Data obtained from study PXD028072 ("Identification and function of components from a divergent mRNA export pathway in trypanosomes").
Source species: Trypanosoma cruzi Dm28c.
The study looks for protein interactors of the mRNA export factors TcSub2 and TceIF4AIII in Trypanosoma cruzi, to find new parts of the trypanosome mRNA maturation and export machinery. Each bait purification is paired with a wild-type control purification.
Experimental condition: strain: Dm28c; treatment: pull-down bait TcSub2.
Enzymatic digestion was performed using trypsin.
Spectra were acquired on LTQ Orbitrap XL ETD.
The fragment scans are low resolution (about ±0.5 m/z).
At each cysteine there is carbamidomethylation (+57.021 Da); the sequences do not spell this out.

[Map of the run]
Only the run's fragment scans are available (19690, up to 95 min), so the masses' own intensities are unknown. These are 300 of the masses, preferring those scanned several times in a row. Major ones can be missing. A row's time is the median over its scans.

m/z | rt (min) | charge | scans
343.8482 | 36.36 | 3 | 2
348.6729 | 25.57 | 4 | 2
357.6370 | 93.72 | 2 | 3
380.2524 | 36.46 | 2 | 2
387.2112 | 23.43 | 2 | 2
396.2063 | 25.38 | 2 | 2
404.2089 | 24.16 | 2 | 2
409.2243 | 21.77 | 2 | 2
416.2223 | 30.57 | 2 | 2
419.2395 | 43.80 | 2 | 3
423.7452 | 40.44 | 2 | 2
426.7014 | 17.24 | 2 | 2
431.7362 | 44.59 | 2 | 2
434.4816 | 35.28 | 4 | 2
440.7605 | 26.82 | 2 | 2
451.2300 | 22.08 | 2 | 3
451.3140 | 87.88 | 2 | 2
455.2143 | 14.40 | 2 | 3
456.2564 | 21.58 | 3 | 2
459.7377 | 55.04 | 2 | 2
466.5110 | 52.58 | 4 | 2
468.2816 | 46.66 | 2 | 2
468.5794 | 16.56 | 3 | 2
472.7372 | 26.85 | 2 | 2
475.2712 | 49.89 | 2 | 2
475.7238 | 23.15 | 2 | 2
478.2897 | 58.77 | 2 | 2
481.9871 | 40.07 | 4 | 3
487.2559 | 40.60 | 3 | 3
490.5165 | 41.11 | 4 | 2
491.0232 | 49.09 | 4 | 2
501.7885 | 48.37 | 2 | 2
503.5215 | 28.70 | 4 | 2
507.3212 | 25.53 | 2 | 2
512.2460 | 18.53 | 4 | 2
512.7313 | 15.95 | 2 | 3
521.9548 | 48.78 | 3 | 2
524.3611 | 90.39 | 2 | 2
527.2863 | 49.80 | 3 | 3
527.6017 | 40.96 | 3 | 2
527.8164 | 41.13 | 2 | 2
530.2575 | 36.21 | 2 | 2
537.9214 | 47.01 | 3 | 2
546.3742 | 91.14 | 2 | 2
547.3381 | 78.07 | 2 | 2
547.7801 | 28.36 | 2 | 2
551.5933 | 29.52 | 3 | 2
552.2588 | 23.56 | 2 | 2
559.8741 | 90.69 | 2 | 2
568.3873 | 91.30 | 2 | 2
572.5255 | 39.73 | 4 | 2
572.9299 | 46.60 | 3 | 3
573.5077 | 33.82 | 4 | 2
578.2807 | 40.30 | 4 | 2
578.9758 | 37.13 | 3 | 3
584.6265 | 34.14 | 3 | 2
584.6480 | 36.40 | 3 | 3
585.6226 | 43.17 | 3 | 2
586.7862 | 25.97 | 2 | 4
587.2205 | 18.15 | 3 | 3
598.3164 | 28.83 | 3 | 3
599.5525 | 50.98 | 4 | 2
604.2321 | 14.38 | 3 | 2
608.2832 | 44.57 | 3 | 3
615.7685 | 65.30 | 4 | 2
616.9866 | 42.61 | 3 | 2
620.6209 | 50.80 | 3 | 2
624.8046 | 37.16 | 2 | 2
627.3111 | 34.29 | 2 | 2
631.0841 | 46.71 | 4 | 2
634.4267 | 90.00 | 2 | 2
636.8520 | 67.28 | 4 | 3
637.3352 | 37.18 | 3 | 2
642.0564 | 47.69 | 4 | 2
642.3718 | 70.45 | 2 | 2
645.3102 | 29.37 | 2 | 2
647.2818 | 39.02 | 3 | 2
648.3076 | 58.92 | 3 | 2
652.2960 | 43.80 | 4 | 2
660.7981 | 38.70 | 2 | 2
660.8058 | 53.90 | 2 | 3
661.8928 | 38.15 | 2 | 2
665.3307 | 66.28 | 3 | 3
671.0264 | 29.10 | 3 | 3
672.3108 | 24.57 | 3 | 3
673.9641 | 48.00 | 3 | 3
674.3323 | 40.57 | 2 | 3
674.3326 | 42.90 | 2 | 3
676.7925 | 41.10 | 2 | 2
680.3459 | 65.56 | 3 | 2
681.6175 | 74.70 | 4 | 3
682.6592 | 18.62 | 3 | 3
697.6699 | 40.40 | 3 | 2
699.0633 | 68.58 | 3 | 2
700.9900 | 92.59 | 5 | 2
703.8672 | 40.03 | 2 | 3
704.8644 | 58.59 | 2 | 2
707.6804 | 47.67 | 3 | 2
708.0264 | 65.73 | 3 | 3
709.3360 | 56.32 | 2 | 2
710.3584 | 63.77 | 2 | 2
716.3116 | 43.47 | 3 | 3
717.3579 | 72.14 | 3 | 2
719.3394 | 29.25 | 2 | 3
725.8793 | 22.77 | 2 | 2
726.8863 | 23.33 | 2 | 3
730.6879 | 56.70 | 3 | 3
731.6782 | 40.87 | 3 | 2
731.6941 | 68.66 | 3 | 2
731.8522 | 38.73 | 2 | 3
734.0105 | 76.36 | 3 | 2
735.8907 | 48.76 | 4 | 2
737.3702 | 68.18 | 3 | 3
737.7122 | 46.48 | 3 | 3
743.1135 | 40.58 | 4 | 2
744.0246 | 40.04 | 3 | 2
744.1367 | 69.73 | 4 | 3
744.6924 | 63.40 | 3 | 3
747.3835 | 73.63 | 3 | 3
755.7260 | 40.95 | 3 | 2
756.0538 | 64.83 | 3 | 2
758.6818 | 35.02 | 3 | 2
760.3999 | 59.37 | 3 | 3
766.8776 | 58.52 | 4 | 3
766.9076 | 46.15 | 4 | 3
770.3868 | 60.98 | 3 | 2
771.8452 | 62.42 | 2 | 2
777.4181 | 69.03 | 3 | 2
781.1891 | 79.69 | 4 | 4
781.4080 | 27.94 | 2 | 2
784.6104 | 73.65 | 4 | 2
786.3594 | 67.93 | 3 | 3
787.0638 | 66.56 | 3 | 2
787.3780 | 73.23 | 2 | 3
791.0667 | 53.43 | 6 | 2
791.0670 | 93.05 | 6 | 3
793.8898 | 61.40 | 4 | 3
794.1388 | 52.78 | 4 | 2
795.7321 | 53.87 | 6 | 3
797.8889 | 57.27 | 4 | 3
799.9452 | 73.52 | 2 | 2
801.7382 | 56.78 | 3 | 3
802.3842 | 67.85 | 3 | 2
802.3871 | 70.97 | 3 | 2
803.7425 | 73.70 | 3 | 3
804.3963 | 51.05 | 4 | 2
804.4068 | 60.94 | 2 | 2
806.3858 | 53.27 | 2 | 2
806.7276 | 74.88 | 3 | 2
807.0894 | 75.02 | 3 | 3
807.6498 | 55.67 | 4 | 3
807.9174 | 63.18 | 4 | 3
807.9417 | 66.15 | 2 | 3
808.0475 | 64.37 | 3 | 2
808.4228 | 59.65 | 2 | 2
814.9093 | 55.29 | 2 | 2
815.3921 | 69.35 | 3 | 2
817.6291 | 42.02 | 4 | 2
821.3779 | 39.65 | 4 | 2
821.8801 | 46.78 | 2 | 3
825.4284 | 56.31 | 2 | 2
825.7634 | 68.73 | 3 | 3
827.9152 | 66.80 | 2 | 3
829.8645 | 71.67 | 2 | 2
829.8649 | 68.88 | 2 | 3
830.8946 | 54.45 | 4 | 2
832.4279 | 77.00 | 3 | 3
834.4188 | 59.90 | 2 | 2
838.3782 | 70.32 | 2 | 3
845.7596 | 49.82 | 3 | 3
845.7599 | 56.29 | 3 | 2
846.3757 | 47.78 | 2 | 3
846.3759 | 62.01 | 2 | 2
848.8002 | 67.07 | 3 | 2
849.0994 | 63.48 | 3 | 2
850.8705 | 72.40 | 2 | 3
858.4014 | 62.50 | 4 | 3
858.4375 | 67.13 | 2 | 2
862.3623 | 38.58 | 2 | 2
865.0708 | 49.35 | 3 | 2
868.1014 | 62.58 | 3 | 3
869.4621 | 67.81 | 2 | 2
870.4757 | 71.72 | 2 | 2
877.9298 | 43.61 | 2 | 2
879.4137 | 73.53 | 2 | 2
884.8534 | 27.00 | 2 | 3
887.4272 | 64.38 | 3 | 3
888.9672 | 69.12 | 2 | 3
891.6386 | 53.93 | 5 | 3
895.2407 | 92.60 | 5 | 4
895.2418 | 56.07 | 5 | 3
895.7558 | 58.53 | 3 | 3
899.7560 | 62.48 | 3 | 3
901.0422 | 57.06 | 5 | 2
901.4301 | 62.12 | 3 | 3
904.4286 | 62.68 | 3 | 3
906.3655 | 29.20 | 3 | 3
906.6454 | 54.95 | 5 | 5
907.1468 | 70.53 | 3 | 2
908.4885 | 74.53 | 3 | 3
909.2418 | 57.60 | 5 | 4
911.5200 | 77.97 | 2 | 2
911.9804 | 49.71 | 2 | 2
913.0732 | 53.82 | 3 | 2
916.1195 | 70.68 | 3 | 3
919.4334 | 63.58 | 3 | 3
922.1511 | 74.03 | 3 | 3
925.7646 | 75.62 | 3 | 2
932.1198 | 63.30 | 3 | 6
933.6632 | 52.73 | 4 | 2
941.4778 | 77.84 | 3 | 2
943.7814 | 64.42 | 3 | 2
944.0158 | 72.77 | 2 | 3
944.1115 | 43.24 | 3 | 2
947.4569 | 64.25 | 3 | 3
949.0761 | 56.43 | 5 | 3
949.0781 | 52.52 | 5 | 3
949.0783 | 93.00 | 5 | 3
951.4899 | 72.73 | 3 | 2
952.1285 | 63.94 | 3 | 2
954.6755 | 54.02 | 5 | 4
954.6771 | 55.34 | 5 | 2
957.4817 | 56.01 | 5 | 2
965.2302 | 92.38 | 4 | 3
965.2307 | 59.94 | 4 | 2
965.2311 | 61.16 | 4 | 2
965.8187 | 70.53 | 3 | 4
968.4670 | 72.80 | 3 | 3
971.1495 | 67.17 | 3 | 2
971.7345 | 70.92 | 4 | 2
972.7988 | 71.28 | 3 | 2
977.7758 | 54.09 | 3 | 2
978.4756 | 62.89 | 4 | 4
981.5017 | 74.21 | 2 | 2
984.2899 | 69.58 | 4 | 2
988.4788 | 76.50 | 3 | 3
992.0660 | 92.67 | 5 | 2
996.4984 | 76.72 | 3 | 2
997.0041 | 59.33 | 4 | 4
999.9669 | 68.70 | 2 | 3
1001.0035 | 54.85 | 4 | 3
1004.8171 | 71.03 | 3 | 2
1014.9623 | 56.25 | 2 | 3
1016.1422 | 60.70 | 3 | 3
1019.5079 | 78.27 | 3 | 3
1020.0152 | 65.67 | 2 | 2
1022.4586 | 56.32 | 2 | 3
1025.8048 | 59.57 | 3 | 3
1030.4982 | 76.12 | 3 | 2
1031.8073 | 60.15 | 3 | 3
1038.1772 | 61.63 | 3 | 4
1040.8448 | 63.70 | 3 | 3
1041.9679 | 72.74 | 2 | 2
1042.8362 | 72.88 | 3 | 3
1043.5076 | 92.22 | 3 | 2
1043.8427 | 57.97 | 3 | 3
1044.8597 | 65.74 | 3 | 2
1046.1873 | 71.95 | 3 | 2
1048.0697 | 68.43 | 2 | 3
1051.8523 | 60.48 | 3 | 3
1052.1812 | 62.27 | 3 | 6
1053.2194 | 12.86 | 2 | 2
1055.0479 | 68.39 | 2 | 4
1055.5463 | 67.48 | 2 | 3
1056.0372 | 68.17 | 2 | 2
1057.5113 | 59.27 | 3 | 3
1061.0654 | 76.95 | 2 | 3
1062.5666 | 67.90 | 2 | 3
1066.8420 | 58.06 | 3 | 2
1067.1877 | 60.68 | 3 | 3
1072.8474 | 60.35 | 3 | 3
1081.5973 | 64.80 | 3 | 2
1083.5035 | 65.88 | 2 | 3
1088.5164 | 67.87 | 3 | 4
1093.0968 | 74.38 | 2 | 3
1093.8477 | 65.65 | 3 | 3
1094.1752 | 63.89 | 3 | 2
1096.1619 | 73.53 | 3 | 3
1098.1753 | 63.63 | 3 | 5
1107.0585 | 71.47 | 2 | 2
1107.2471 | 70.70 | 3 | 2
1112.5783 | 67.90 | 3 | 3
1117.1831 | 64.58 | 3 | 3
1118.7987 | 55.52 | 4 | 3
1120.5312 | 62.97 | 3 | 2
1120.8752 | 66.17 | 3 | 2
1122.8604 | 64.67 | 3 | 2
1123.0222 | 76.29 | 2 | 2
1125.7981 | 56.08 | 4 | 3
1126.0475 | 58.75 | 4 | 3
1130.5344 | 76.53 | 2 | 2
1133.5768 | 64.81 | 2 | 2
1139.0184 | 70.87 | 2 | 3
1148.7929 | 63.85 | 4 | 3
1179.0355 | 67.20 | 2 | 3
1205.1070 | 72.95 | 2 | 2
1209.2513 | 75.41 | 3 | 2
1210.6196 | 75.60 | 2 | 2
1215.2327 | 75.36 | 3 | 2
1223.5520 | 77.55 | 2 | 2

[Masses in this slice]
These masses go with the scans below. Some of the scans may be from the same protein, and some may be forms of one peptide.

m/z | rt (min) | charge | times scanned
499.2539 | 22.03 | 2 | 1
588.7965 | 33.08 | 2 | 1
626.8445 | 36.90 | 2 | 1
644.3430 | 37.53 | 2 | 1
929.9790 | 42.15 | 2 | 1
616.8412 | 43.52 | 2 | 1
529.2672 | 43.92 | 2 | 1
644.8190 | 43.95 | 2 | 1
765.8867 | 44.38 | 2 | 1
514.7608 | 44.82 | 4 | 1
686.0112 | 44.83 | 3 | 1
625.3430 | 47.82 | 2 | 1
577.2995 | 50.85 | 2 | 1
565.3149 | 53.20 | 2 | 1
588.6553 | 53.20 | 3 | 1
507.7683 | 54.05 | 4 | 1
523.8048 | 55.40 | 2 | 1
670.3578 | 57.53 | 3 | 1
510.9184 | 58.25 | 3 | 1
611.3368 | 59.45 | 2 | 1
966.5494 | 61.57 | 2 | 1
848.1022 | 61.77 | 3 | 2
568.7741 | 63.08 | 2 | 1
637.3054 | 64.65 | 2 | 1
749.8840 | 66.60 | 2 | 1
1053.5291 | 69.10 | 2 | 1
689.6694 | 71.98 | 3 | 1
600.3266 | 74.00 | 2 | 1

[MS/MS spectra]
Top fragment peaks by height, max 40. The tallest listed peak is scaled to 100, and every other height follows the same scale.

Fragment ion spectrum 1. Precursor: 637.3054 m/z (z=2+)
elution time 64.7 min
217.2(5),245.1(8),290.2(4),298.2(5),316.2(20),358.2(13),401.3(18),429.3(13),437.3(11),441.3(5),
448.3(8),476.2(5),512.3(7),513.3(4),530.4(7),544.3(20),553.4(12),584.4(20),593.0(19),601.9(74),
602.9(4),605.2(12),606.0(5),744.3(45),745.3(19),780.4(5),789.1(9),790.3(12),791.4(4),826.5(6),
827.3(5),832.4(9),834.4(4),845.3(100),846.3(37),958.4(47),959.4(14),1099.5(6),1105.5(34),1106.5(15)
Peak assignments: 290.2 = y2, 298.2 = b3-H2O, 316.2 = b3, 401.3 = a4, 429.3 = b4, 437.3 = y3, 512.3 = b5-H2O, 530.4 = b5, 544.3 = y8-H2O 2+, 553.4 = y8 2+, 584.4 = y4, 593.0 = y9-H2O 2+, 601.9 = y9 2+, 744.3 = y5, 745.3 = y5 isotope, 845.3 = y6, 846.3 = y6 isotope, 958.4 = y7, 959.4 = y7 isotope, 1099.5 = b9, 1105.5 = y8, 1106.5 = y8 isotope
Match: APFLTCFFDR - firm, 99%
Source protein: MEX67-like NTF2-like domain-containing protein (TCDM_04475, V5BQG4)

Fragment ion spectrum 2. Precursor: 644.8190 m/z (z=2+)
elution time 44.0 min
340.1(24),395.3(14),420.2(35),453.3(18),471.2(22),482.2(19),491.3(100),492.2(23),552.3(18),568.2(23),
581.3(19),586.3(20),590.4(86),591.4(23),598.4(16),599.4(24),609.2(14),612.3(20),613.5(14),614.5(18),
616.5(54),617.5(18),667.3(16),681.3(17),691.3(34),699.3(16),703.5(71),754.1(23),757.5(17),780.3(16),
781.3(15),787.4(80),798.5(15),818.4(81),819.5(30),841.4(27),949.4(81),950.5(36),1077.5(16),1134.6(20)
Peak assignments: 340.1 = b5, 420.2 = y4, 453.3 = b6-H2O, 471.2 = b6, 491.3 = y5, 492.2 = y5 isotope, 568.2 = b7-H2O, 586.3 = b7, 590.4 = y6, 591.4 = y6 isotope, 616.5 = y13 2+, 681.3 = b8-H2O, 699.3 = b8, 703.5 = y7, 798.5 = b9, 818.4 = y8, 819.5 = y8 isotope, 841.4 = a10, 949.4 = y9, 950.5 = y9 isotope, 1077.5 = y11, 1134.6 = y12
Match: GPGGAMDLVASGTR - firm, 99%
Source protein: Succinyl-CoA:3-ketoacid-coenzyme A transferase (TCDM_01578, V5DQB8)

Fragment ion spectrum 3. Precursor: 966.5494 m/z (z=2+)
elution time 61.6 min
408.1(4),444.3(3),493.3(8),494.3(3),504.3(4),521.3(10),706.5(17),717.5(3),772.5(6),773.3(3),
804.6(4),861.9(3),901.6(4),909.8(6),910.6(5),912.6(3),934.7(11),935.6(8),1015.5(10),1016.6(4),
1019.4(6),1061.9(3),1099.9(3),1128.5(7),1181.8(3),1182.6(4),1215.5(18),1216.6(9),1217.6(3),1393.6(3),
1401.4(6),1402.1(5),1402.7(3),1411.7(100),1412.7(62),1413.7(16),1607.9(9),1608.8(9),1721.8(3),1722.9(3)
Peak assignments: 444.3 = y4, 493.3 = a5, 504.3 = b5-NH3, 521.3 = b5, 706.5 = y13 2+, 717.5 = b7, 772.5 = y7, 773.3 = y7 isotope, 901.6 = y8, 1015.5 = y9, 1016.6 = y9 isotope, 1128.5 = y10, 1215.5 = y11, 1216.6 = y11 isotope, 1393.6 = y13-H2O, 1411.7 = y13, 1412.7 = y13 isotope, 1607.9 = y15, 1608.8 = y15 isotope, 1721.8 = y16, 1722.9 = y16 isotope
Match: LPNPVPVSLNESQLGVLR - firm, 99%
Source protein: MEX67-like NTF2-like domain-containing protein (TCDM_04475, V5BQG4)

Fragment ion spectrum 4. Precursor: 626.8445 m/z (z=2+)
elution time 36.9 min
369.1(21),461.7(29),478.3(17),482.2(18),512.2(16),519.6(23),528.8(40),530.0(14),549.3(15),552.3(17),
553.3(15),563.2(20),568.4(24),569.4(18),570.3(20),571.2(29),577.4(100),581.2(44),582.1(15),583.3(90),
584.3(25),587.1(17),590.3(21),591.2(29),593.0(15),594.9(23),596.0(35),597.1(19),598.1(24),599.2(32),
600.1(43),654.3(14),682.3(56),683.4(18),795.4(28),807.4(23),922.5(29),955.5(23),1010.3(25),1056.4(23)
Peak assignments: 369.1 = y3, 478.3 = y8 2+, 482.2 = y4, 528.8 = y9 2+, 571.2 = b5, 577.4 = y10 2+, 583.3 = y5, 584.3 = y5 isotope, 682.3 = y6, 683.4 = y6 isotope, 795.4 = y7, 955.5 = y8, 1056.4 = y9
Match: VPTCIVTIHGR - firm, 99%
Source protein: MEX67-like NTF2-like domain-containing protein (TCDM_04475, V5BQG4)

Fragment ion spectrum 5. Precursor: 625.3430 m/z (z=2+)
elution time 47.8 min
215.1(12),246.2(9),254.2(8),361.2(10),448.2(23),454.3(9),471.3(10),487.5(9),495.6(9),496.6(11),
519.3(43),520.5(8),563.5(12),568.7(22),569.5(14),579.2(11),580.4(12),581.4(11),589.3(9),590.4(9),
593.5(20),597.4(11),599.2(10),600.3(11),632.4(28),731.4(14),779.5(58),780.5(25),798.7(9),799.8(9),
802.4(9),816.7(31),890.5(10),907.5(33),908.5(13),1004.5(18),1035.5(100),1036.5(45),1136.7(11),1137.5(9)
Peak assignments: 215.1 = b2, 246.2 = y2, 254.2 = b3-H2O, 361.2 = y3, 448.2 = y4, 454.3 = b5-NH3 or y8 2+, 471.3 = b5, 519.3 = y5, 520.5 = y5 isotope, 568.7 = y11 2+, 600.3 = b6-H2O, 632.4 = y6, 731.4 = b7, 779.5 = y7, 780.5 = y7 isotope, 802.4 = b8, 890.5 = y8-NH3, 907.5 = y8, 908.5 = y8 isotope, 1004.5 = b10, 1035.5 = y10, 1036.5 = y10 isotope, 1136.7 = y11, 1137.5 = y11 isotope
Match: ITGAQFLASDVK - firm, 99%
Source protein: Succinyl-CoA:3-ketoacid-coenzyme A transferase (TCDM_01578, V5DQB8)

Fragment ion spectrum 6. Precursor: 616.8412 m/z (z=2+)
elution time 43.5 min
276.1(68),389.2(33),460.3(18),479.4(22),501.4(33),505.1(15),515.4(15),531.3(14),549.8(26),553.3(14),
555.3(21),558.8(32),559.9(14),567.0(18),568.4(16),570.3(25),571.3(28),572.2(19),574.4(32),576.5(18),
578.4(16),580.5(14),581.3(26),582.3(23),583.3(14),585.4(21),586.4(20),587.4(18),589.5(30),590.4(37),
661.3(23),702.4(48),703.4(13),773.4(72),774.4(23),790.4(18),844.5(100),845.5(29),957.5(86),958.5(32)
Peak assignments: 276.1 = y2 or b2, 389.2 = y3 or b3, 460.3 = y4 or b4, 479.4 = y9 2+, 531.3 = b5, 574.4 = y5, 702.4 = y6, 703.4 = y6 isotope, 773.4 = y7, 774.4 = y7 isotope, 844.5 = y8, 845.5 = y8 isotope, 957.5 = y9, 958.5 = y9 isotope
Match: FQIAAQNAITR - firm, 99%
Source protein: Triosephosphate isomerase, glycosomal (P52270)

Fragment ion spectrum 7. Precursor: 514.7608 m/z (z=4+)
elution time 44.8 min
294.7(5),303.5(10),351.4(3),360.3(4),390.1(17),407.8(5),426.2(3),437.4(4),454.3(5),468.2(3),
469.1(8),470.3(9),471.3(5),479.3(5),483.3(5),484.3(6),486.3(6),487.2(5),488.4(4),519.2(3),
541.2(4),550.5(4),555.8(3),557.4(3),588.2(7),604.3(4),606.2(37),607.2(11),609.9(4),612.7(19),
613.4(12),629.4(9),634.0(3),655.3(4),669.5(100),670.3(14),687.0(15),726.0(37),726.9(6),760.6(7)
Peak assignments: 390.1 = y3, 519.2 = y4, 606.2 = y5, 607.2 = y5 isotope, 612.7 = b11 2+, 629.4 = b5, 669.5 = b12 2+, 726.0 = b13 2+
Match: RLPFDTAHNGDLLSESQR - firm, 99%
Source protein: MEX67-like NTF2-like domain-containing protein (TCDM_04475, V5BQG4)

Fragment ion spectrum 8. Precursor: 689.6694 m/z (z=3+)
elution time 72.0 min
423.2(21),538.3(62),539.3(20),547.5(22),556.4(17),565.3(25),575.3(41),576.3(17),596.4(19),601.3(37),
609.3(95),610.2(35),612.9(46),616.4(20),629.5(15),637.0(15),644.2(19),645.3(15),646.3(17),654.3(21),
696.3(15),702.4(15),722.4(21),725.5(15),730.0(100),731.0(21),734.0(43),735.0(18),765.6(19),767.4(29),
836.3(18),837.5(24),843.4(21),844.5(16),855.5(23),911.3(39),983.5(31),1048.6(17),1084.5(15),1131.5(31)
Peak assignments: 423.2 = y3, 538.3 = y4, 539.3 = y4 isotope, 547.5 = y9-H2O 2+, 556.4 = y9 2+, 601.3 = b5, 609.3 = y5, 610.2 = y5 isotope, 612.9 = y10 2+, 616.4 = b10 2+, 722.4 = y6, 730.0 = b12 2+, 734.0 = y12 2+, 765.6 = b13 2+, 836.3 = y7, 843.4 = b7, 855.5 = y14 2+, 983.5 = y8, 1084.5 = b9
Match: LDEGWNQIQFNLADFTR - firm, 99%
Source protein: CFA20 domain-containing protein (C4B63_58g117, A0A2V2V023)

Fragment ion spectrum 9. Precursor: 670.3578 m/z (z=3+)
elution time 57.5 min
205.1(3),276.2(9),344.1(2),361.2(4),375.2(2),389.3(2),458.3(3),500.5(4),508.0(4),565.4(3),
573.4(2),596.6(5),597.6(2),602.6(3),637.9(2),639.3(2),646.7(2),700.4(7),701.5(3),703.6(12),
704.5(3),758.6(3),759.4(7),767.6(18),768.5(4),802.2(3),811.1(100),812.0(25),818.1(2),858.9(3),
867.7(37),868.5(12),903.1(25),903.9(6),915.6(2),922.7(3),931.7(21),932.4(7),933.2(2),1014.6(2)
Peak assignments: 205.1 = b2, 276.2 = y2 or b3, 361.2 = a4, 375.2 = y3, 389.3 = b4, 508.0 = y9 2+, 565.4 = y10 2+, 703.6 = y12 2+, 758.6 = y13-H2O 2+, 767.6 = y13 2+, 811.1 = y14 2+, 867.7 = y15 2+ or b16 2+, 903.1 = y16 2+, 915.6 = y8, 931.7 = y17 2+, 1014.6 = y9
Match: FGALSQLYDVSKPLDVEK - firm, 99%
Source protein: Kinetoplast-associated protein (TCDM_03472, V5BT80)

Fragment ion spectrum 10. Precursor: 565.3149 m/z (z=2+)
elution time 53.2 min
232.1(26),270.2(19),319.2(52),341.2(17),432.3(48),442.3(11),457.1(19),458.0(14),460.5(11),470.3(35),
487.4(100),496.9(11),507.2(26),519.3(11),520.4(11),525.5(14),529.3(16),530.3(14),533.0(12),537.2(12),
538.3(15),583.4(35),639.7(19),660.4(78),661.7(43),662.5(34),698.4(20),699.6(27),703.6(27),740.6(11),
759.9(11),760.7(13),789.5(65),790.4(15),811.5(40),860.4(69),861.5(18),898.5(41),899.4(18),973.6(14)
Peak assignments: 232.1 = y2, 270.2 = b3, 319.2 = y3, 341.2 = b4, 432.3 = y4, 442.3 = a5, 470.3 = b5, 487.4 = y9 2+, 529.3 = y5-H2O, 583.4 = b6, 660.4 = y6, 698.4 = b7, 789.5 = y7, 790.4 = y7 isotope, 811.5 = b8, 860.4 = y8, 861.5 = y8 isotope, 898.5 = b9, 899.4 = b9 isotope, 973.6 = y9
Match: GVIAELDLSGR - firm, 99%
Source protein: CSD domain-containing protein (TCDM_06757, V5DC73)

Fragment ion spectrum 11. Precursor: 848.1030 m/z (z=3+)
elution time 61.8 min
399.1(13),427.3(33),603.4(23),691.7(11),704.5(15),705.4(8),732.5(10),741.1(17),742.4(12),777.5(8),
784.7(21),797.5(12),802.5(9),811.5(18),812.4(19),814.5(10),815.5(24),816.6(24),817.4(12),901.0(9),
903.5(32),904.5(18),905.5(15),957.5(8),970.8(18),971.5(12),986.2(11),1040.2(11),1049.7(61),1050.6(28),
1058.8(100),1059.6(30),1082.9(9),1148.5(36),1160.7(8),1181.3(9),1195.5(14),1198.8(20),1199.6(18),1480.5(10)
Peak assignments: 427.3 = b6, 603.4 = y6, 691.7 = b15 2+, 704.5 = y7, 705.4 = y7 isotope, 742.4 = b9, 811.5 = b18-H2O 2+, 814.5 = y8-H2O, 815.5 = y8-NH3, 901.0 = y18 2+, 903.5 = y9, 904.5 = y9 isotope, 970.8 = b21 2+, 1049.7 = y21-H2O 2+, 1058.8 = y21 2+, 1148.5 = b25 2+, 1160.7 = y12, 1198.8 = b26 2+ or y25-H2O 2+
Match: AGGAGIPAFYTATGFGTVAQTGGQITK - good, 90%
Source protein: Succinyl-CoA:3-ketoacid-coenzyme A transferase (TCDM_01578, V5DQB8)

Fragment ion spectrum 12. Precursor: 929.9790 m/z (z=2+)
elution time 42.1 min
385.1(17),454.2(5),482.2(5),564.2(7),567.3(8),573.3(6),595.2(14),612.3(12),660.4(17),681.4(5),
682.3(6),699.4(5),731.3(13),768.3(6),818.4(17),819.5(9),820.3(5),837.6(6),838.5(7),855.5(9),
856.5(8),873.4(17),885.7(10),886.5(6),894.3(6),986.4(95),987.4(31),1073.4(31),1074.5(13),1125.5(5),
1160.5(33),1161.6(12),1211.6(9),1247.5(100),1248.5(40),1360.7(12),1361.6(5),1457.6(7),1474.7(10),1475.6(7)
Peak assignments: 385.1 = b4 or y3, 482.2 = b5-NH3, 573.3 = y5, 595.2 = b6-NH3, 612.3 = b6, 660.4 = y6, 682.3 = b7-NH3, 699.4 = b7, 731.3 = y7, 768.3 = b8-H2O, 818.4 = y8, 819.5 = y8 isotope, 873.4 = b9, 986.4 = y10, 987.4 = y10 isotope, 1073.4 = y11, 1074.5 = y11 isotope, 1160.5 = y12, 1161.6 = y12 isotope, 1247.5 = y13, 1248.5 = y13 isotope, 1360.7 = y14, 1361.6 = y14 isotope, 1474.7 = y15, 1475.6 = y15 isotope
Match: LAEANISSSPASASSTPLR - firm, 99%
Source protein: CSD domain-containing protein (TCDM_06757, V5DC73)

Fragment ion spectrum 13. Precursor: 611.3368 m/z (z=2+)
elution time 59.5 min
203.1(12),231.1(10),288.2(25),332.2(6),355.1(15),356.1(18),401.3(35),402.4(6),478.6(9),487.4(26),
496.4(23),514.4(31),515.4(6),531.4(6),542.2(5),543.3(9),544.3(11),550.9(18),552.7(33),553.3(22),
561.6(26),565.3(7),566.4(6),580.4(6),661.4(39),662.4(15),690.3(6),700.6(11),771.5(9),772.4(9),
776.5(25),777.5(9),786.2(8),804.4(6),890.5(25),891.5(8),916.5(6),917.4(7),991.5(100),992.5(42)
Peak assignments: 203.1 = a2, 231.1 = b2, 288.2 = y2, 332.2 = b3, 401.3 = y3, 402.4 = y3 isotope, 487.4 = y8-H2O 2+, 496.4 = y8 2+ or y4-H2O, 514.4 = y4, 515.4 = y4 isotope, 543.3 = b5-H2O, 661.4 = y5, 662.4 = y5 isotope, 690.3 = b6-H2O, 776.5 = y6, 777.5 = y6 isotope, 804.4 = b7-NH3, 890.5 = y7, 891.5 = y7 isotope, 916.5 = b8-H2O, 917.4 = b8-NH3, 991.5 = y8, 992.5 = y8 isotope
Match: VMTNDFLILR - firm, 99%
Source protein: MEX67-like NTF2-like domain-containing protein (TCDM_04475, V5BQG4)

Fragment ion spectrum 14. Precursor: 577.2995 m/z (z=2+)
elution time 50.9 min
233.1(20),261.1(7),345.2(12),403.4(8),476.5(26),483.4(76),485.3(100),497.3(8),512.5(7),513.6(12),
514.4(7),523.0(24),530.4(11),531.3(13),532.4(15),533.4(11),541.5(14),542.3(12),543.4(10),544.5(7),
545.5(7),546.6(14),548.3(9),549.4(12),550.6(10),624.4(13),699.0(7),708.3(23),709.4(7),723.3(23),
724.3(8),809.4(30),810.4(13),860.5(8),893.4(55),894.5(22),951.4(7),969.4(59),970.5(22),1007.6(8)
Peak assignments: 345.2 = b3, 485.3 = y8 2+, 708.3 = b6, 709.4 = b6 isotope, 809.4 = y7, 810.4 = y7 isotope, 951.4 = y8-H2O, 969.4 = y8, 970.5 = y8 isotope, 1007.6 = b9
Match: AICTDFSLVK - firm, 99%
Source protein: Succinyl-CoA:3-ketoacid-coenzyme A transferase (TCDM_01578, V5DQB8)

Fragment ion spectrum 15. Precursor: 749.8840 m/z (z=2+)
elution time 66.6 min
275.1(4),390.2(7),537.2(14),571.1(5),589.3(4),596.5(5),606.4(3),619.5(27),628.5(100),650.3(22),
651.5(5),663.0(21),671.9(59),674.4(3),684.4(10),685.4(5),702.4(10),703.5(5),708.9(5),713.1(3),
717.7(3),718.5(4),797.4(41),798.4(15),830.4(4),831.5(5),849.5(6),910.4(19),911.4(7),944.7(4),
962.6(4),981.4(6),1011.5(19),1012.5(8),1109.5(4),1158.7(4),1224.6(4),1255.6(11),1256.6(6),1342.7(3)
Peak assignments: 275.1 = y2, 390.2 = y3, 537.2 = y4, 589.3 = b6, 619.5 = y10-H2O 2+, 628.5 = y10 2+, 650.3 = y5, 651.5 = y5 isotope, 663.0 = y11-H2O 2+, 671.9 = y11 2+, 674.4 = a7, 684.4 = b7-H2O, 685.4 = b7-H2O isotope, 702.4 = b7, 703.5 = b7 isotope, 797.4 = y6, 798.4 = y6 isotope, 831.5 = b8-H2O, 849.5 = b8, 910.4 = y7, 911.4 = y7 isotope, 962.6 = b9, 1011.5 = y8, 1012.5 = y8 isotope, 1109.5 = b10, 1158.7 = y9, 1224.6 = b11, 1255.6 = y10, 1256.6 = y10 isotope, 1342.7 = y11
Match: GVSPFTLFLM(+15.99)DQK - firm, 99%
Source protein: Kinetoplast-associated protein (TCDM_03472, V5BT80)

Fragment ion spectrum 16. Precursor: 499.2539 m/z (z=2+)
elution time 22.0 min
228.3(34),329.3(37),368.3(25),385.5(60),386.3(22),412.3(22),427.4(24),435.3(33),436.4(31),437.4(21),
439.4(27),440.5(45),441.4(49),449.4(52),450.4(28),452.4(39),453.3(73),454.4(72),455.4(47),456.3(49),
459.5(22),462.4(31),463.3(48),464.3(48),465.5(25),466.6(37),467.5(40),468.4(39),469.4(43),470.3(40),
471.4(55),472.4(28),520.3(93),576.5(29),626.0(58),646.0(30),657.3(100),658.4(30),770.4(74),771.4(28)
Peak assignments: 228.3 = b2, 329.3 = y5 2+, 412.3 = b7 2+, 520.3 = y4, 657.3 = y5, 658.4 = y5 isotope, 770.4 = y6, 771.4 = y6 isotope
Match: VQLHANCR - firm, 98%
Source protein: CFA20 domain-containing protein (C4B63_58g117, A0A2V2V023)

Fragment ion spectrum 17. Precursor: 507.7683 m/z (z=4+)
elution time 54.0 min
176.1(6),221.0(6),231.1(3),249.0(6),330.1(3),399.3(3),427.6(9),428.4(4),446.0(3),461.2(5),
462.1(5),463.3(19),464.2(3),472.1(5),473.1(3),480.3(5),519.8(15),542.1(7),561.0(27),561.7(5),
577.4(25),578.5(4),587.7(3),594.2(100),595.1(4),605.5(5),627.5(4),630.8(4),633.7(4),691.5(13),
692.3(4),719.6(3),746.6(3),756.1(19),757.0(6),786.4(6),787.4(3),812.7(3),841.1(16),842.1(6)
Peak assignments: 221.0 = a2, 231.1 = b2-H2O, 249.0 = b2, 463.3 = y8 2+, 519.8 = y9 2+, 561.0 = y15 3+, 577.4 = y10 2+, 594.2 = y16 3+, 691.5 = y12 2+, 756.1 = y13 2+, 812.7 = y14 2+, 841.1 = y15 2+
Match: FTVGLEDLDLAGHSELRR - firm, 99%
Source protein: CSD domain-containing protein (TCDM_06757, V5DC73)

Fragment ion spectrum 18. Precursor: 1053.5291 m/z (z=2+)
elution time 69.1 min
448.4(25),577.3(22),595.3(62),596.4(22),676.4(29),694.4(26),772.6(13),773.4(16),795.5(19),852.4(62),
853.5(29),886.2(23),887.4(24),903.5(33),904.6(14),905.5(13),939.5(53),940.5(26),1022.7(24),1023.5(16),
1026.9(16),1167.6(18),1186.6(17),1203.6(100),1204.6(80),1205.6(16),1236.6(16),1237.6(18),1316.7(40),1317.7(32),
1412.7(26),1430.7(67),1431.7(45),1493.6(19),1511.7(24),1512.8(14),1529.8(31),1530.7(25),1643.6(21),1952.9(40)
Peak assignments: 448.4 = y4, 577.3 = b5, 595.3 = y5, 596.4 = y5 isotope, 676.4 = b6, 694.4 = y6, 773.4 = b7-NH3, 795.5 = y7, 852.4 = y8, 853.5 = y8 isotope, 903.5 = b8, 904.6 = b8 isotope, 939.5 = y9, 940.5 = y9 isotope, 1167.6 = b10, 1186.6 = y11-NH3, 1203.6 = y11, 1204.6 = y11 isotope, 1236.6 = b11-H2O, 1237.6 = b11-NH3, 1316.7 = y12, 1317.7 = y12 isotope, 1412.7 = b13 or y13-H2O, 1430.7 = y13, 1431.7 = y13 isotope, 1511.7 = b14, 1529.8 = y14, 1530.7 = y14 isotope
Match: NYDALVNLYTSGTVFSVSR - firm, 99%
Source protein: MEX67-like NTF2-like domain-containing protein (TCDM_04475, V5BQG4)

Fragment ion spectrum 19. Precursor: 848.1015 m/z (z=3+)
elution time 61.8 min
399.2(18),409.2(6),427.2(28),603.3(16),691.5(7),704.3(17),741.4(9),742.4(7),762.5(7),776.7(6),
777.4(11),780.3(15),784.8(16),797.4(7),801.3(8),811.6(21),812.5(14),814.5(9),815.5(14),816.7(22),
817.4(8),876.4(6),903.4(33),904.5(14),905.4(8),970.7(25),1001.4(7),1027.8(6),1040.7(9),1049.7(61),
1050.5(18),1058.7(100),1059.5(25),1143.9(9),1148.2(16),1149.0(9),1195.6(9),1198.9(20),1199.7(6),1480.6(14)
Same precursor as scan 11 and at about the same time. Recurring here: scan 11's b6, b21 2+, b25 2+, y6, y7, y9 and y21 2+.
Peak assignments: 399.2 = a6, 409.2 = b6-H2O, 427.2 = b6, 603.3 = y6, 704.3 = y7, 811.6 = b18-H2O 2+, 814.5 = y8-H2O, 815.5 = y8-NH3, 903.4 = y9, 904.5 = y9 isotope, 970.7 = b21 2+, 1027.8 = b23 2+, 1049.7 = y21-H2O 2+, 1058.7 = y21 2+, 1143.9 = y23 2+, 1148.2 = b25 2+, 1198.9 = b26 2+ or y25-H2O 2+
Match: AGGAGIPAFYTATGFGTVAQTGGQITK - good, 90%
Source protein: Succinyl-CoA:3-ketoacid-coenzyme A transferase (TCDM_01578, V5DQB8)

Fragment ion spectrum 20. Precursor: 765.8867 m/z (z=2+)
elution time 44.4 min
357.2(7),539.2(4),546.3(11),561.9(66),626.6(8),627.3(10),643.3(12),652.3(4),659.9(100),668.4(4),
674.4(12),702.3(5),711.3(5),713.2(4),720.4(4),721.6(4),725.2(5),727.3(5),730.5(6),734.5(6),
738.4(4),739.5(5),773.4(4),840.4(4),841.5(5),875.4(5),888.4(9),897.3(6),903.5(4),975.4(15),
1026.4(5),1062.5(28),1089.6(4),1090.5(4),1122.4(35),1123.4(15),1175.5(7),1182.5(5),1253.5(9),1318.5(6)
Peak assignments: 626.6 = y11 2+ or b5, 727.3 = b6, 841.5 = b7, 903.5 = y8, 1089.6 = y10, 1182.5 = b10, 1253.5 = b11
Match: LYYGETNEIVAEK isolated at M+2 - tentative, 55%
Source protein: Triosephosphate isomerase, glycosomal (P52270), if the peptide is right

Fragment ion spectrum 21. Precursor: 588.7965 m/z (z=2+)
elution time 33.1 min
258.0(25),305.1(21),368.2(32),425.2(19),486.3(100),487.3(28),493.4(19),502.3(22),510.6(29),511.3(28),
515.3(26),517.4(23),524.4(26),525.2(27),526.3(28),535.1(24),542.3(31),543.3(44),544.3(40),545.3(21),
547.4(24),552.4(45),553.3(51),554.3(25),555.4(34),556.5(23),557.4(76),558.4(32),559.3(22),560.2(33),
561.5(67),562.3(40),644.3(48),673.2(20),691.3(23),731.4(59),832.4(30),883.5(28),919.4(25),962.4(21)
Peak assignments: 258.0 = b3, 486.3 = y4, 487.3 = y4 isotope, 557.4 = y5, 558.4 = y5 isotope, 644.3 = y6, 673.2 = b8-H2O, 691.3 = b8, 731.4 = y7, 832.4 = y8, 919.4 = y9
Match: DAASTSSAPTLR - firm, 99%
Source protein: Uncharacterized protein (TCDM_10151, V5D424)

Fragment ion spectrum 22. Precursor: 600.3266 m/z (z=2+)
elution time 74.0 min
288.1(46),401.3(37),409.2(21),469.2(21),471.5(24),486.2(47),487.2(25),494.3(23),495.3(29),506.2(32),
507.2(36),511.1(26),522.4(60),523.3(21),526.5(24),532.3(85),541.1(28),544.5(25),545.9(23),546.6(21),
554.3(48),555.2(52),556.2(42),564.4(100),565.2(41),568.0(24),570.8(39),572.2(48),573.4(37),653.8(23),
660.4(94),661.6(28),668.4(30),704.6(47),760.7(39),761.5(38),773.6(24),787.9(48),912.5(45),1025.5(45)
Peak assignments: 288.1 = y2, 401.3 = y3, 409.2 = b4-H2O, 495.3 = y8 2+, 532.3 = y4, 660.4 = y5, 661.6 = y5 isotope, 668.4 = b6, 773.6 = y6, 912.5 = b8, 1025.5 = b9
Match: (-17.03)-QVESLQMLLR - firm, 99%
Source protein: GOLD domain-containing protein (TCDM_04833, V5BK13)

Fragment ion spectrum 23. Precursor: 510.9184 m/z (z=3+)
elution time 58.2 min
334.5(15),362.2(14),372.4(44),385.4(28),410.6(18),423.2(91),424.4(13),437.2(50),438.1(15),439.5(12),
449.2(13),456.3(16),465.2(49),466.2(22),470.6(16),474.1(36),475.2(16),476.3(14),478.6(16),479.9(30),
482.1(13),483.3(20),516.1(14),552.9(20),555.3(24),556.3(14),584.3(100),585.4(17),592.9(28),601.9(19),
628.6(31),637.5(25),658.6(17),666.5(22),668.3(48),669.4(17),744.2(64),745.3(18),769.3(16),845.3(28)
Against scan 1, the neutral mass is about 257.14 Da heavier. The peaks in common include scan 1's y3, y4, y5, y6 and y9 2+.
Peak assignments: 385.4 = b7-H2O 2+, 423.2 = y6 2+, 437.2 = y3, 438.1 = y3 isotope, 465.2 = b8-H2O 2+, 474.1 = b8 2+, 479.9 = y7 2+, 555.3 = b5-H2O, 584.3 = y4, 585.4 = y4 isotope, 601.9 = y9 2+, 637.5 = y10 2+, 744.2 = y5, 745.3 = y5 isotope, 845.3 = y6
Match: EKAPFLTCFFDR - firm, 99%
Source protein: MEX67-like NTF2-like domain-containing protein (TCDM_04475, V5BQG4)

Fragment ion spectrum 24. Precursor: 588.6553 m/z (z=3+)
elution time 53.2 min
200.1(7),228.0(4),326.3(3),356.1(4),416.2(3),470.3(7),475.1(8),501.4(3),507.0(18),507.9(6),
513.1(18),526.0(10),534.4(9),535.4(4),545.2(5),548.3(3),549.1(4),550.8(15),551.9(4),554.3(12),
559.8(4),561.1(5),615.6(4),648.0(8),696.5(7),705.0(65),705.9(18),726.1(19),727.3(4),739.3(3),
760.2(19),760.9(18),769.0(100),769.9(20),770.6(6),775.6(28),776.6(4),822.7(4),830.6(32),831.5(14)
Peak assignments: 200.1 = a2, 228.0 = b2, 356.1 = b3, 416.2 = y4, 513.1 = y14 3+ or b9 2+, 534.4 = y10 2+, 550.8 = y15 3+, 648.0 = y12 2+, 705.0 = y13 2+, 739.3 = y7, 760.2 = y14-H2O 2+, 769.0 = y14 2+
Match: NLQNNLQSLSHVALGR - good, 90%
Source protein: MEX67-like NTF2-like domain-containing protein (TCDM_04475, V5BQG4)

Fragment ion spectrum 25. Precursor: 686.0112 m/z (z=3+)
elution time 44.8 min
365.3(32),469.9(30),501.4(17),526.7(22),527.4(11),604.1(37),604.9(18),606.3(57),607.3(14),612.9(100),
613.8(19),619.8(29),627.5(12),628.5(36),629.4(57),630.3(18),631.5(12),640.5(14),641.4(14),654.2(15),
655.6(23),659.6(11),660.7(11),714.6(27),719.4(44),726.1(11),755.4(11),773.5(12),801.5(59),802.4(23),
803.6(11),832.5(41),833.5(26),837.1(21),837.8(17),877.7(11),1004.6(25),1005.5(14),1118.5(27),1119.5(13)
The same neutral mass as scan 7, at another charge and at about the same time. The peaks in common include that scan's b5, b11 2+, b13 2+ and y5.
Peak assignments: 469.9 = b8 2+, 526.7 = b9 2+, 604.1 = b11-H2O 2+, 606.3 = y5, 607.3 = y5 isotope, 612.9 = b11 2+, 628.5 = y11 2+, 629.4 = b5, 630.3 = b5 isotope, 714.6 = y13 2+, 719.4 = y6, 726.1 = b13 2+, 773.5 = a7, 801.5 = b7, 802.4 = b7 isotope, 832.5 = y7, 833.5 = y7 isotope, 877.7 = b16 2+, 1004.6 = y9, 1005.5 = y9 isotope, 1118.5 = y10, 1119.5 = y10 isotope
Match: RLPFDTAHNGDLLSESQR - firm, 99%
Source protein: MEX67-like NTF2-like domain-containing protein (TCDM_04475, V5BQG4)

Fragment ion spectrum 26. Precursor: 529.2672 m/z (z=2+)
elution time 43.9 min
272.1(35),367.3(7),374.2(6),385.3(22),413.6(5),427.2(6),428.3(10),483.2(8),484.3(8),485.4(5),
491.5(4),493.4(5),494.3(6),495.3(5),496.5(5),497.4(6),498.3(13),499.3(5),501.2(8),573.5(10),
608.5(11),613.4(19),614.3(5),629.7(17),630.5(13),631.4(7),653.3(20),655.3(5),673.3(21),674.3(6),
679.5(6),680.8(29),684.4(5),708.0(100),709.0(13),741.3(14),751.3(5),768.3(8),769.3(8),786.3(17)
Peak assignments: 272.1 = y2, 367.3 = y3-H2O, 374.2 = b4, 385.3 = y3, 427.2 = b5-H2O, 428.3 = y8 2+ or b5-NH3, 498.3 = y4, 499.3 = y4 isotope, 613.4 = y5, 614.3 = y5 isotope, 655.3 = b7-H2O, 673.3 = b7, 674.3 = b7 isotope, 684.4 = y6, 741.3 = y7, 768.3 = b8-H2O, 786.3 = b8
Match: DSNGADLIPR - firm, 99%
Source protein: MEX67-like NTF2-like domain-containing protein (TCDM_04475, V5BQG4)

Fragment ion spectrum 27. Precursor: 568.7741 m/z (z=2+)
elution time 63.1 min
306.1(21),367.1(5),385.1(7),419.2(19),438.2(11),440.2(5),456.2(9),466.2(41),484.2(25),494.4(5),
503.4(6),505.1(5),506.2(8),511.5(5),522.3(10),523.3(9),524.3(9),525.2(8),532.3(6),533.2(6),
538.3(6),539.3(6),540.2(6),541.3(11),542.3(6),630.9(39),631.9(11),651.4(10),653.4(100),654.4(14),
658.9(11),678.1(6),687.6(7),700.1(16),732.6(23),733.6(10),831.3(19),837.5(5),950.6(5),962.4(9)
Peak assignments: 306.1 = y2, 367.1 = b4-H2O, 385.1 = b4, 419.2 = y3, 456.2 = a5, 466.2 = b5-H2O, 484.2 = b5, 653.4 = y5, 654.4 = y5 isotope, 831.3 = b8, 950.6 = y8-H2O, 962.4 = b9
Match: (-17.03)-QGDTVSFIMR - fair, 80%
Source protein: CSD domain-containing protein (TCDM_06757, V5DC73), if the peptide is right

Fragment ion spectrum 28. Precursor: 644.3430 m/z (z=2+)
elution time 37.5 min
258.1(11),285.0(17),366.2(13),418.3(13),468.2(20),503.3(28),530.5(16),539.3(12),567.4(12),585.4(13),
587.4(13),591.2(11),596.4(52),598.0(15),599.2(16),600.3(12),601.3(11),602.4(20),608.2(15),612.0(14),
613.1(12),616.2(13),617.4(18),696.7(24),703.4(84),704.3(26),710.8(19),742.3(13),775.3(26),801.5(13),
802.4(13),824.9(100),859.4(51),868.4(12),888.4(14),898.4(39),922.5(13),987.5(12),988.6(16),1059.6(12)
Peak assignments: 468.2 = b5-H2O, 503.3 = y4, 530.5 = y10 2+, 567.4 = b6-H2O, 585.4 = b6 or y5-NH3, 602.4 = y5, 703.4 = y6, 704.3 = y6 isotope, 802.4 = y7, 859.4 = y8, 988.6 = y9, 1059.6 = y10
Match: EVAEGVTVEQVK - firm, 99%
Source protein: Succinyl-CoA:3-ketoacid-coenzyme A transferase (TCDM_01578, V5DQB8)

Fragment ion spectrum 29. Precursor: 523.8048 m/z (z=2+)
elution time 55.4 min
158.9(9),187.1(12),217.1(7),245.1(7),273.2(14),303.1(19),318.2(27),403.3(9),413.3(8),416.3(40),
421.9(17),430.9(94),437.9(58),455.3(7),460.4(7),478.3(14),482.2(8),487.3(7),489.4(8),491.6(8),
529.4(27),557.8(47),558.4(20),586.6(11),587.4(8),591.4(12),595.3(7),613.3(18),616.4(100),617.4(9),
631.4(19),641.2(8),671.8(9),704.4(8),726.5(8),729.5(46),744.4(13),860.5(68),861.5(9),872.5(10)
Peak assignments: 187.1 = b2, 303.1 = y2, 318.2 = b3, 413.3 = b4-H2O, 416.3 = y3, 421.9 = y7-H2O 2+, 430.9 = y7 2+, 529.4 = y4, 613.3 = b6-H2O, 616.4 = y5, 617.4 = y5 isotope, 631.4 = b6, 726.5 = b7-H2O, 729.5 = y6, 744.4 = b7, 860.5 = y7, 861.5 = y7 isotope, 872.5 = b8
Match: SVMLSLLQR - firm, 99%
Source protein: MEX67-like NTF2-like domain-containing protein (TCDM_04475, V5BQG4)

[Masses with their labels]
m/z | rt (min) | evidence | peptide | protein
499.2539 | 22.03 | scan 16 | VQLHANCR | CFA20 domain-containing protein (A0A2V2V023)
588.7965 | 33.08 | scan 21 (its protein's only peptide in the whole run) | DAASTSSAPTLR | Uncharacterized protein (V5D424) (rests on one peptide)
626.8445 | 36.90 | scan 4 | VPTCIVTIHGR | MEX67-like NTF2-like domain-containing protein (V5BQG4)
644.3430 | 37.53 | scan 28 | EVAEGVTVEQVK | Succinyl-CoA:3-ketoacid-coenzyme A transferase (V5DQB8)
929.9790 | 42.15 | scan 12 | LAEANISSSPASASSTPLR | CSD domain-containing protein (V5DC73)
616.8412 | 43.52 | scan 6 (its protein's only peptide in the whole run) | FQIAAQNAITR | Triosephosphate isomerase, glycosomal (P52270) (rests on one peptide)
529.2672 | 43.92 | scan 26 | DSNGADLIPR | MEX67-like NTF2-like domain-containing protein (V5BQG4)
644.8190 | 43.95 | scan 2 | GPGGAMDLVASGTR | Succinyl-CoA:3-ketoacid-coenzyme A transferase (V5DQB8)
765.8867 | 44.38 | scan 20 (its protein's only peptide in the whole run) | LYYGETNEIVAEK isolated at M+2 (uncertain) | Triosephosphate isomerase, glycosomal (P52270), if the peptide is right (rests on one peptide)
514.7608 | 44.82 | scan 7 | RLPFDTAHNGDLLSESQR | MEX67-like NTF2-like domain-containing protein (V5BQG4)
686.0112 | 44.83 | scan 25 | RLPFDTAHNGDLLSESQR | MEX67-like NTF2-like domain-containing protein (V5BQG4)
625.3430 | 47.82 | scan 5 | ITGAQFLASDVK | Succinyl-CoA:3-ketoacid-coenzyme A transferase (V5DQB8)
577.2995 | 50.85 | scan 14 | AICTDFSLVK | Succinyl-CoA:3-ketoacid-coenzyme A transferase (V5DQB8)
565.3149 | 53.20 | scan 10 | GVIAELDLSGR | CSD domain-containing protein (V5DC73)
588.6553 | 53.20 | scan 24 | NLQNNLQSLSHVALGR | MEX67-like NTF2-like domain-containing protein (V5BQG4)
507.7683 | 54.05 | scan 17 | FTVGLEDLDLAGHSELRR | CSD domain-containing protein (V5DC73)
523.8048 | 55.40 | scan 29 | SVMLSLLQR | MEX67-like NTF2-like domain-containing protein (V5BQG4)
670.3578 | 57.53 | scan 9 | FGALSQLYDVSKPLDVEK | Kinetoplast-associated protein (V5BT80)
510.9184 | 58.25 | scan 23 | EKAPFLTCFFDR | MEX67-like NTF2-like domain-containing protein (V5BQG4)
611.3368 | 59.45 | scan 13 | VMTNDFLILR | MEX67-like NTF2-like domain-containing protein (V5BQG4)
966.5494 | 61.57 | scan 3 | LPNPVPVSLNESQLGVLR | MEX67-like NTF2-like domain-containing protein (V5BQG4)
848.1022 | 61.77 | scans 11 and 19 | AGGAGIPAFYTATGFGTVAQTGGQITK | Succinyl-CoA:3-ketoacid-coenzyme A transferase (V5DQB8)
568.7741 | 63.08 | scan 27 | (-17.03)-QGDTVSFIMR (uncertain) | CSD domain-containing protein (V5DC73), if the peptide is right
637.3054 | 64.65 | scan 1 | APFLTCFFDR | MEX67-like NTF2-like domain-containing protein (V5BQG4)
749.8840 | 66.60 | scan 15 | GVSPFTLFLM(+15.99)DQK | Kinetoplast-associated protein (V5BT80)
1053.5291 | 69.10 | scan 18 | NYDALVNLYTSGTVFSVSR | MEX67-like NTF2-like domain-containing protein (V5BQG4)
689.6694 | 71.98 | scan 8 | LDEGWNQIQFNLADFTR | CFA20 domain-containing protein (A0A2V2V023)
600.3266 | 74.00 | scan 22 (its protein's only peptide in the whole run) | (-17.03)-QVESLQMLLR | GOLD domain-containing protein (V5BK13) (rests on one peptide)

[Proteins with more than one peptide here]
- Scans 1, 3, 4, 7, 13, 18, 23, 24, 25, 26 and 29: 10 peptides of MEX67-like NTF2-like domain-containing protein (TCDM_04475, V5BQG4). These scans cover residues 235-252, 266-284, 292-309, 311-320, 327-342, 381-391, 400-421 and 522-530 of its 530 residues.
- Scans 2, 5, 11, 14, 19 and 28: 5 peptides of Succinyl-CoA:3-ketoacid-coenzyme A transferase (TCDM_01578, V5DQB8). These scans cover residues 119-145, 174-183, 395-408, 459-470 and 472-483 of its 491 residues.
- Scans 8 and 16: 2 peptides of CFA20 domain-containing protein (C4B63_58g117, A0A2V2V023). These scans cover residues 125-141 and 154-161 of its 264 residues.
- Scans 9 and 15: 2 peptides of Kinetoplast-associated protein (TCDM_03472, V5BT80). These scans cover residues 10-22 and 107-124 of its 185 residues.
- Scans 10, 12 and 17: 3 peptides of CSD domain-containing protein (TCDM_06757, V5DC73). These scans cover residues 127-145, 199-209 and 217-234 of its 383 residues. Scan 27 may belong here too.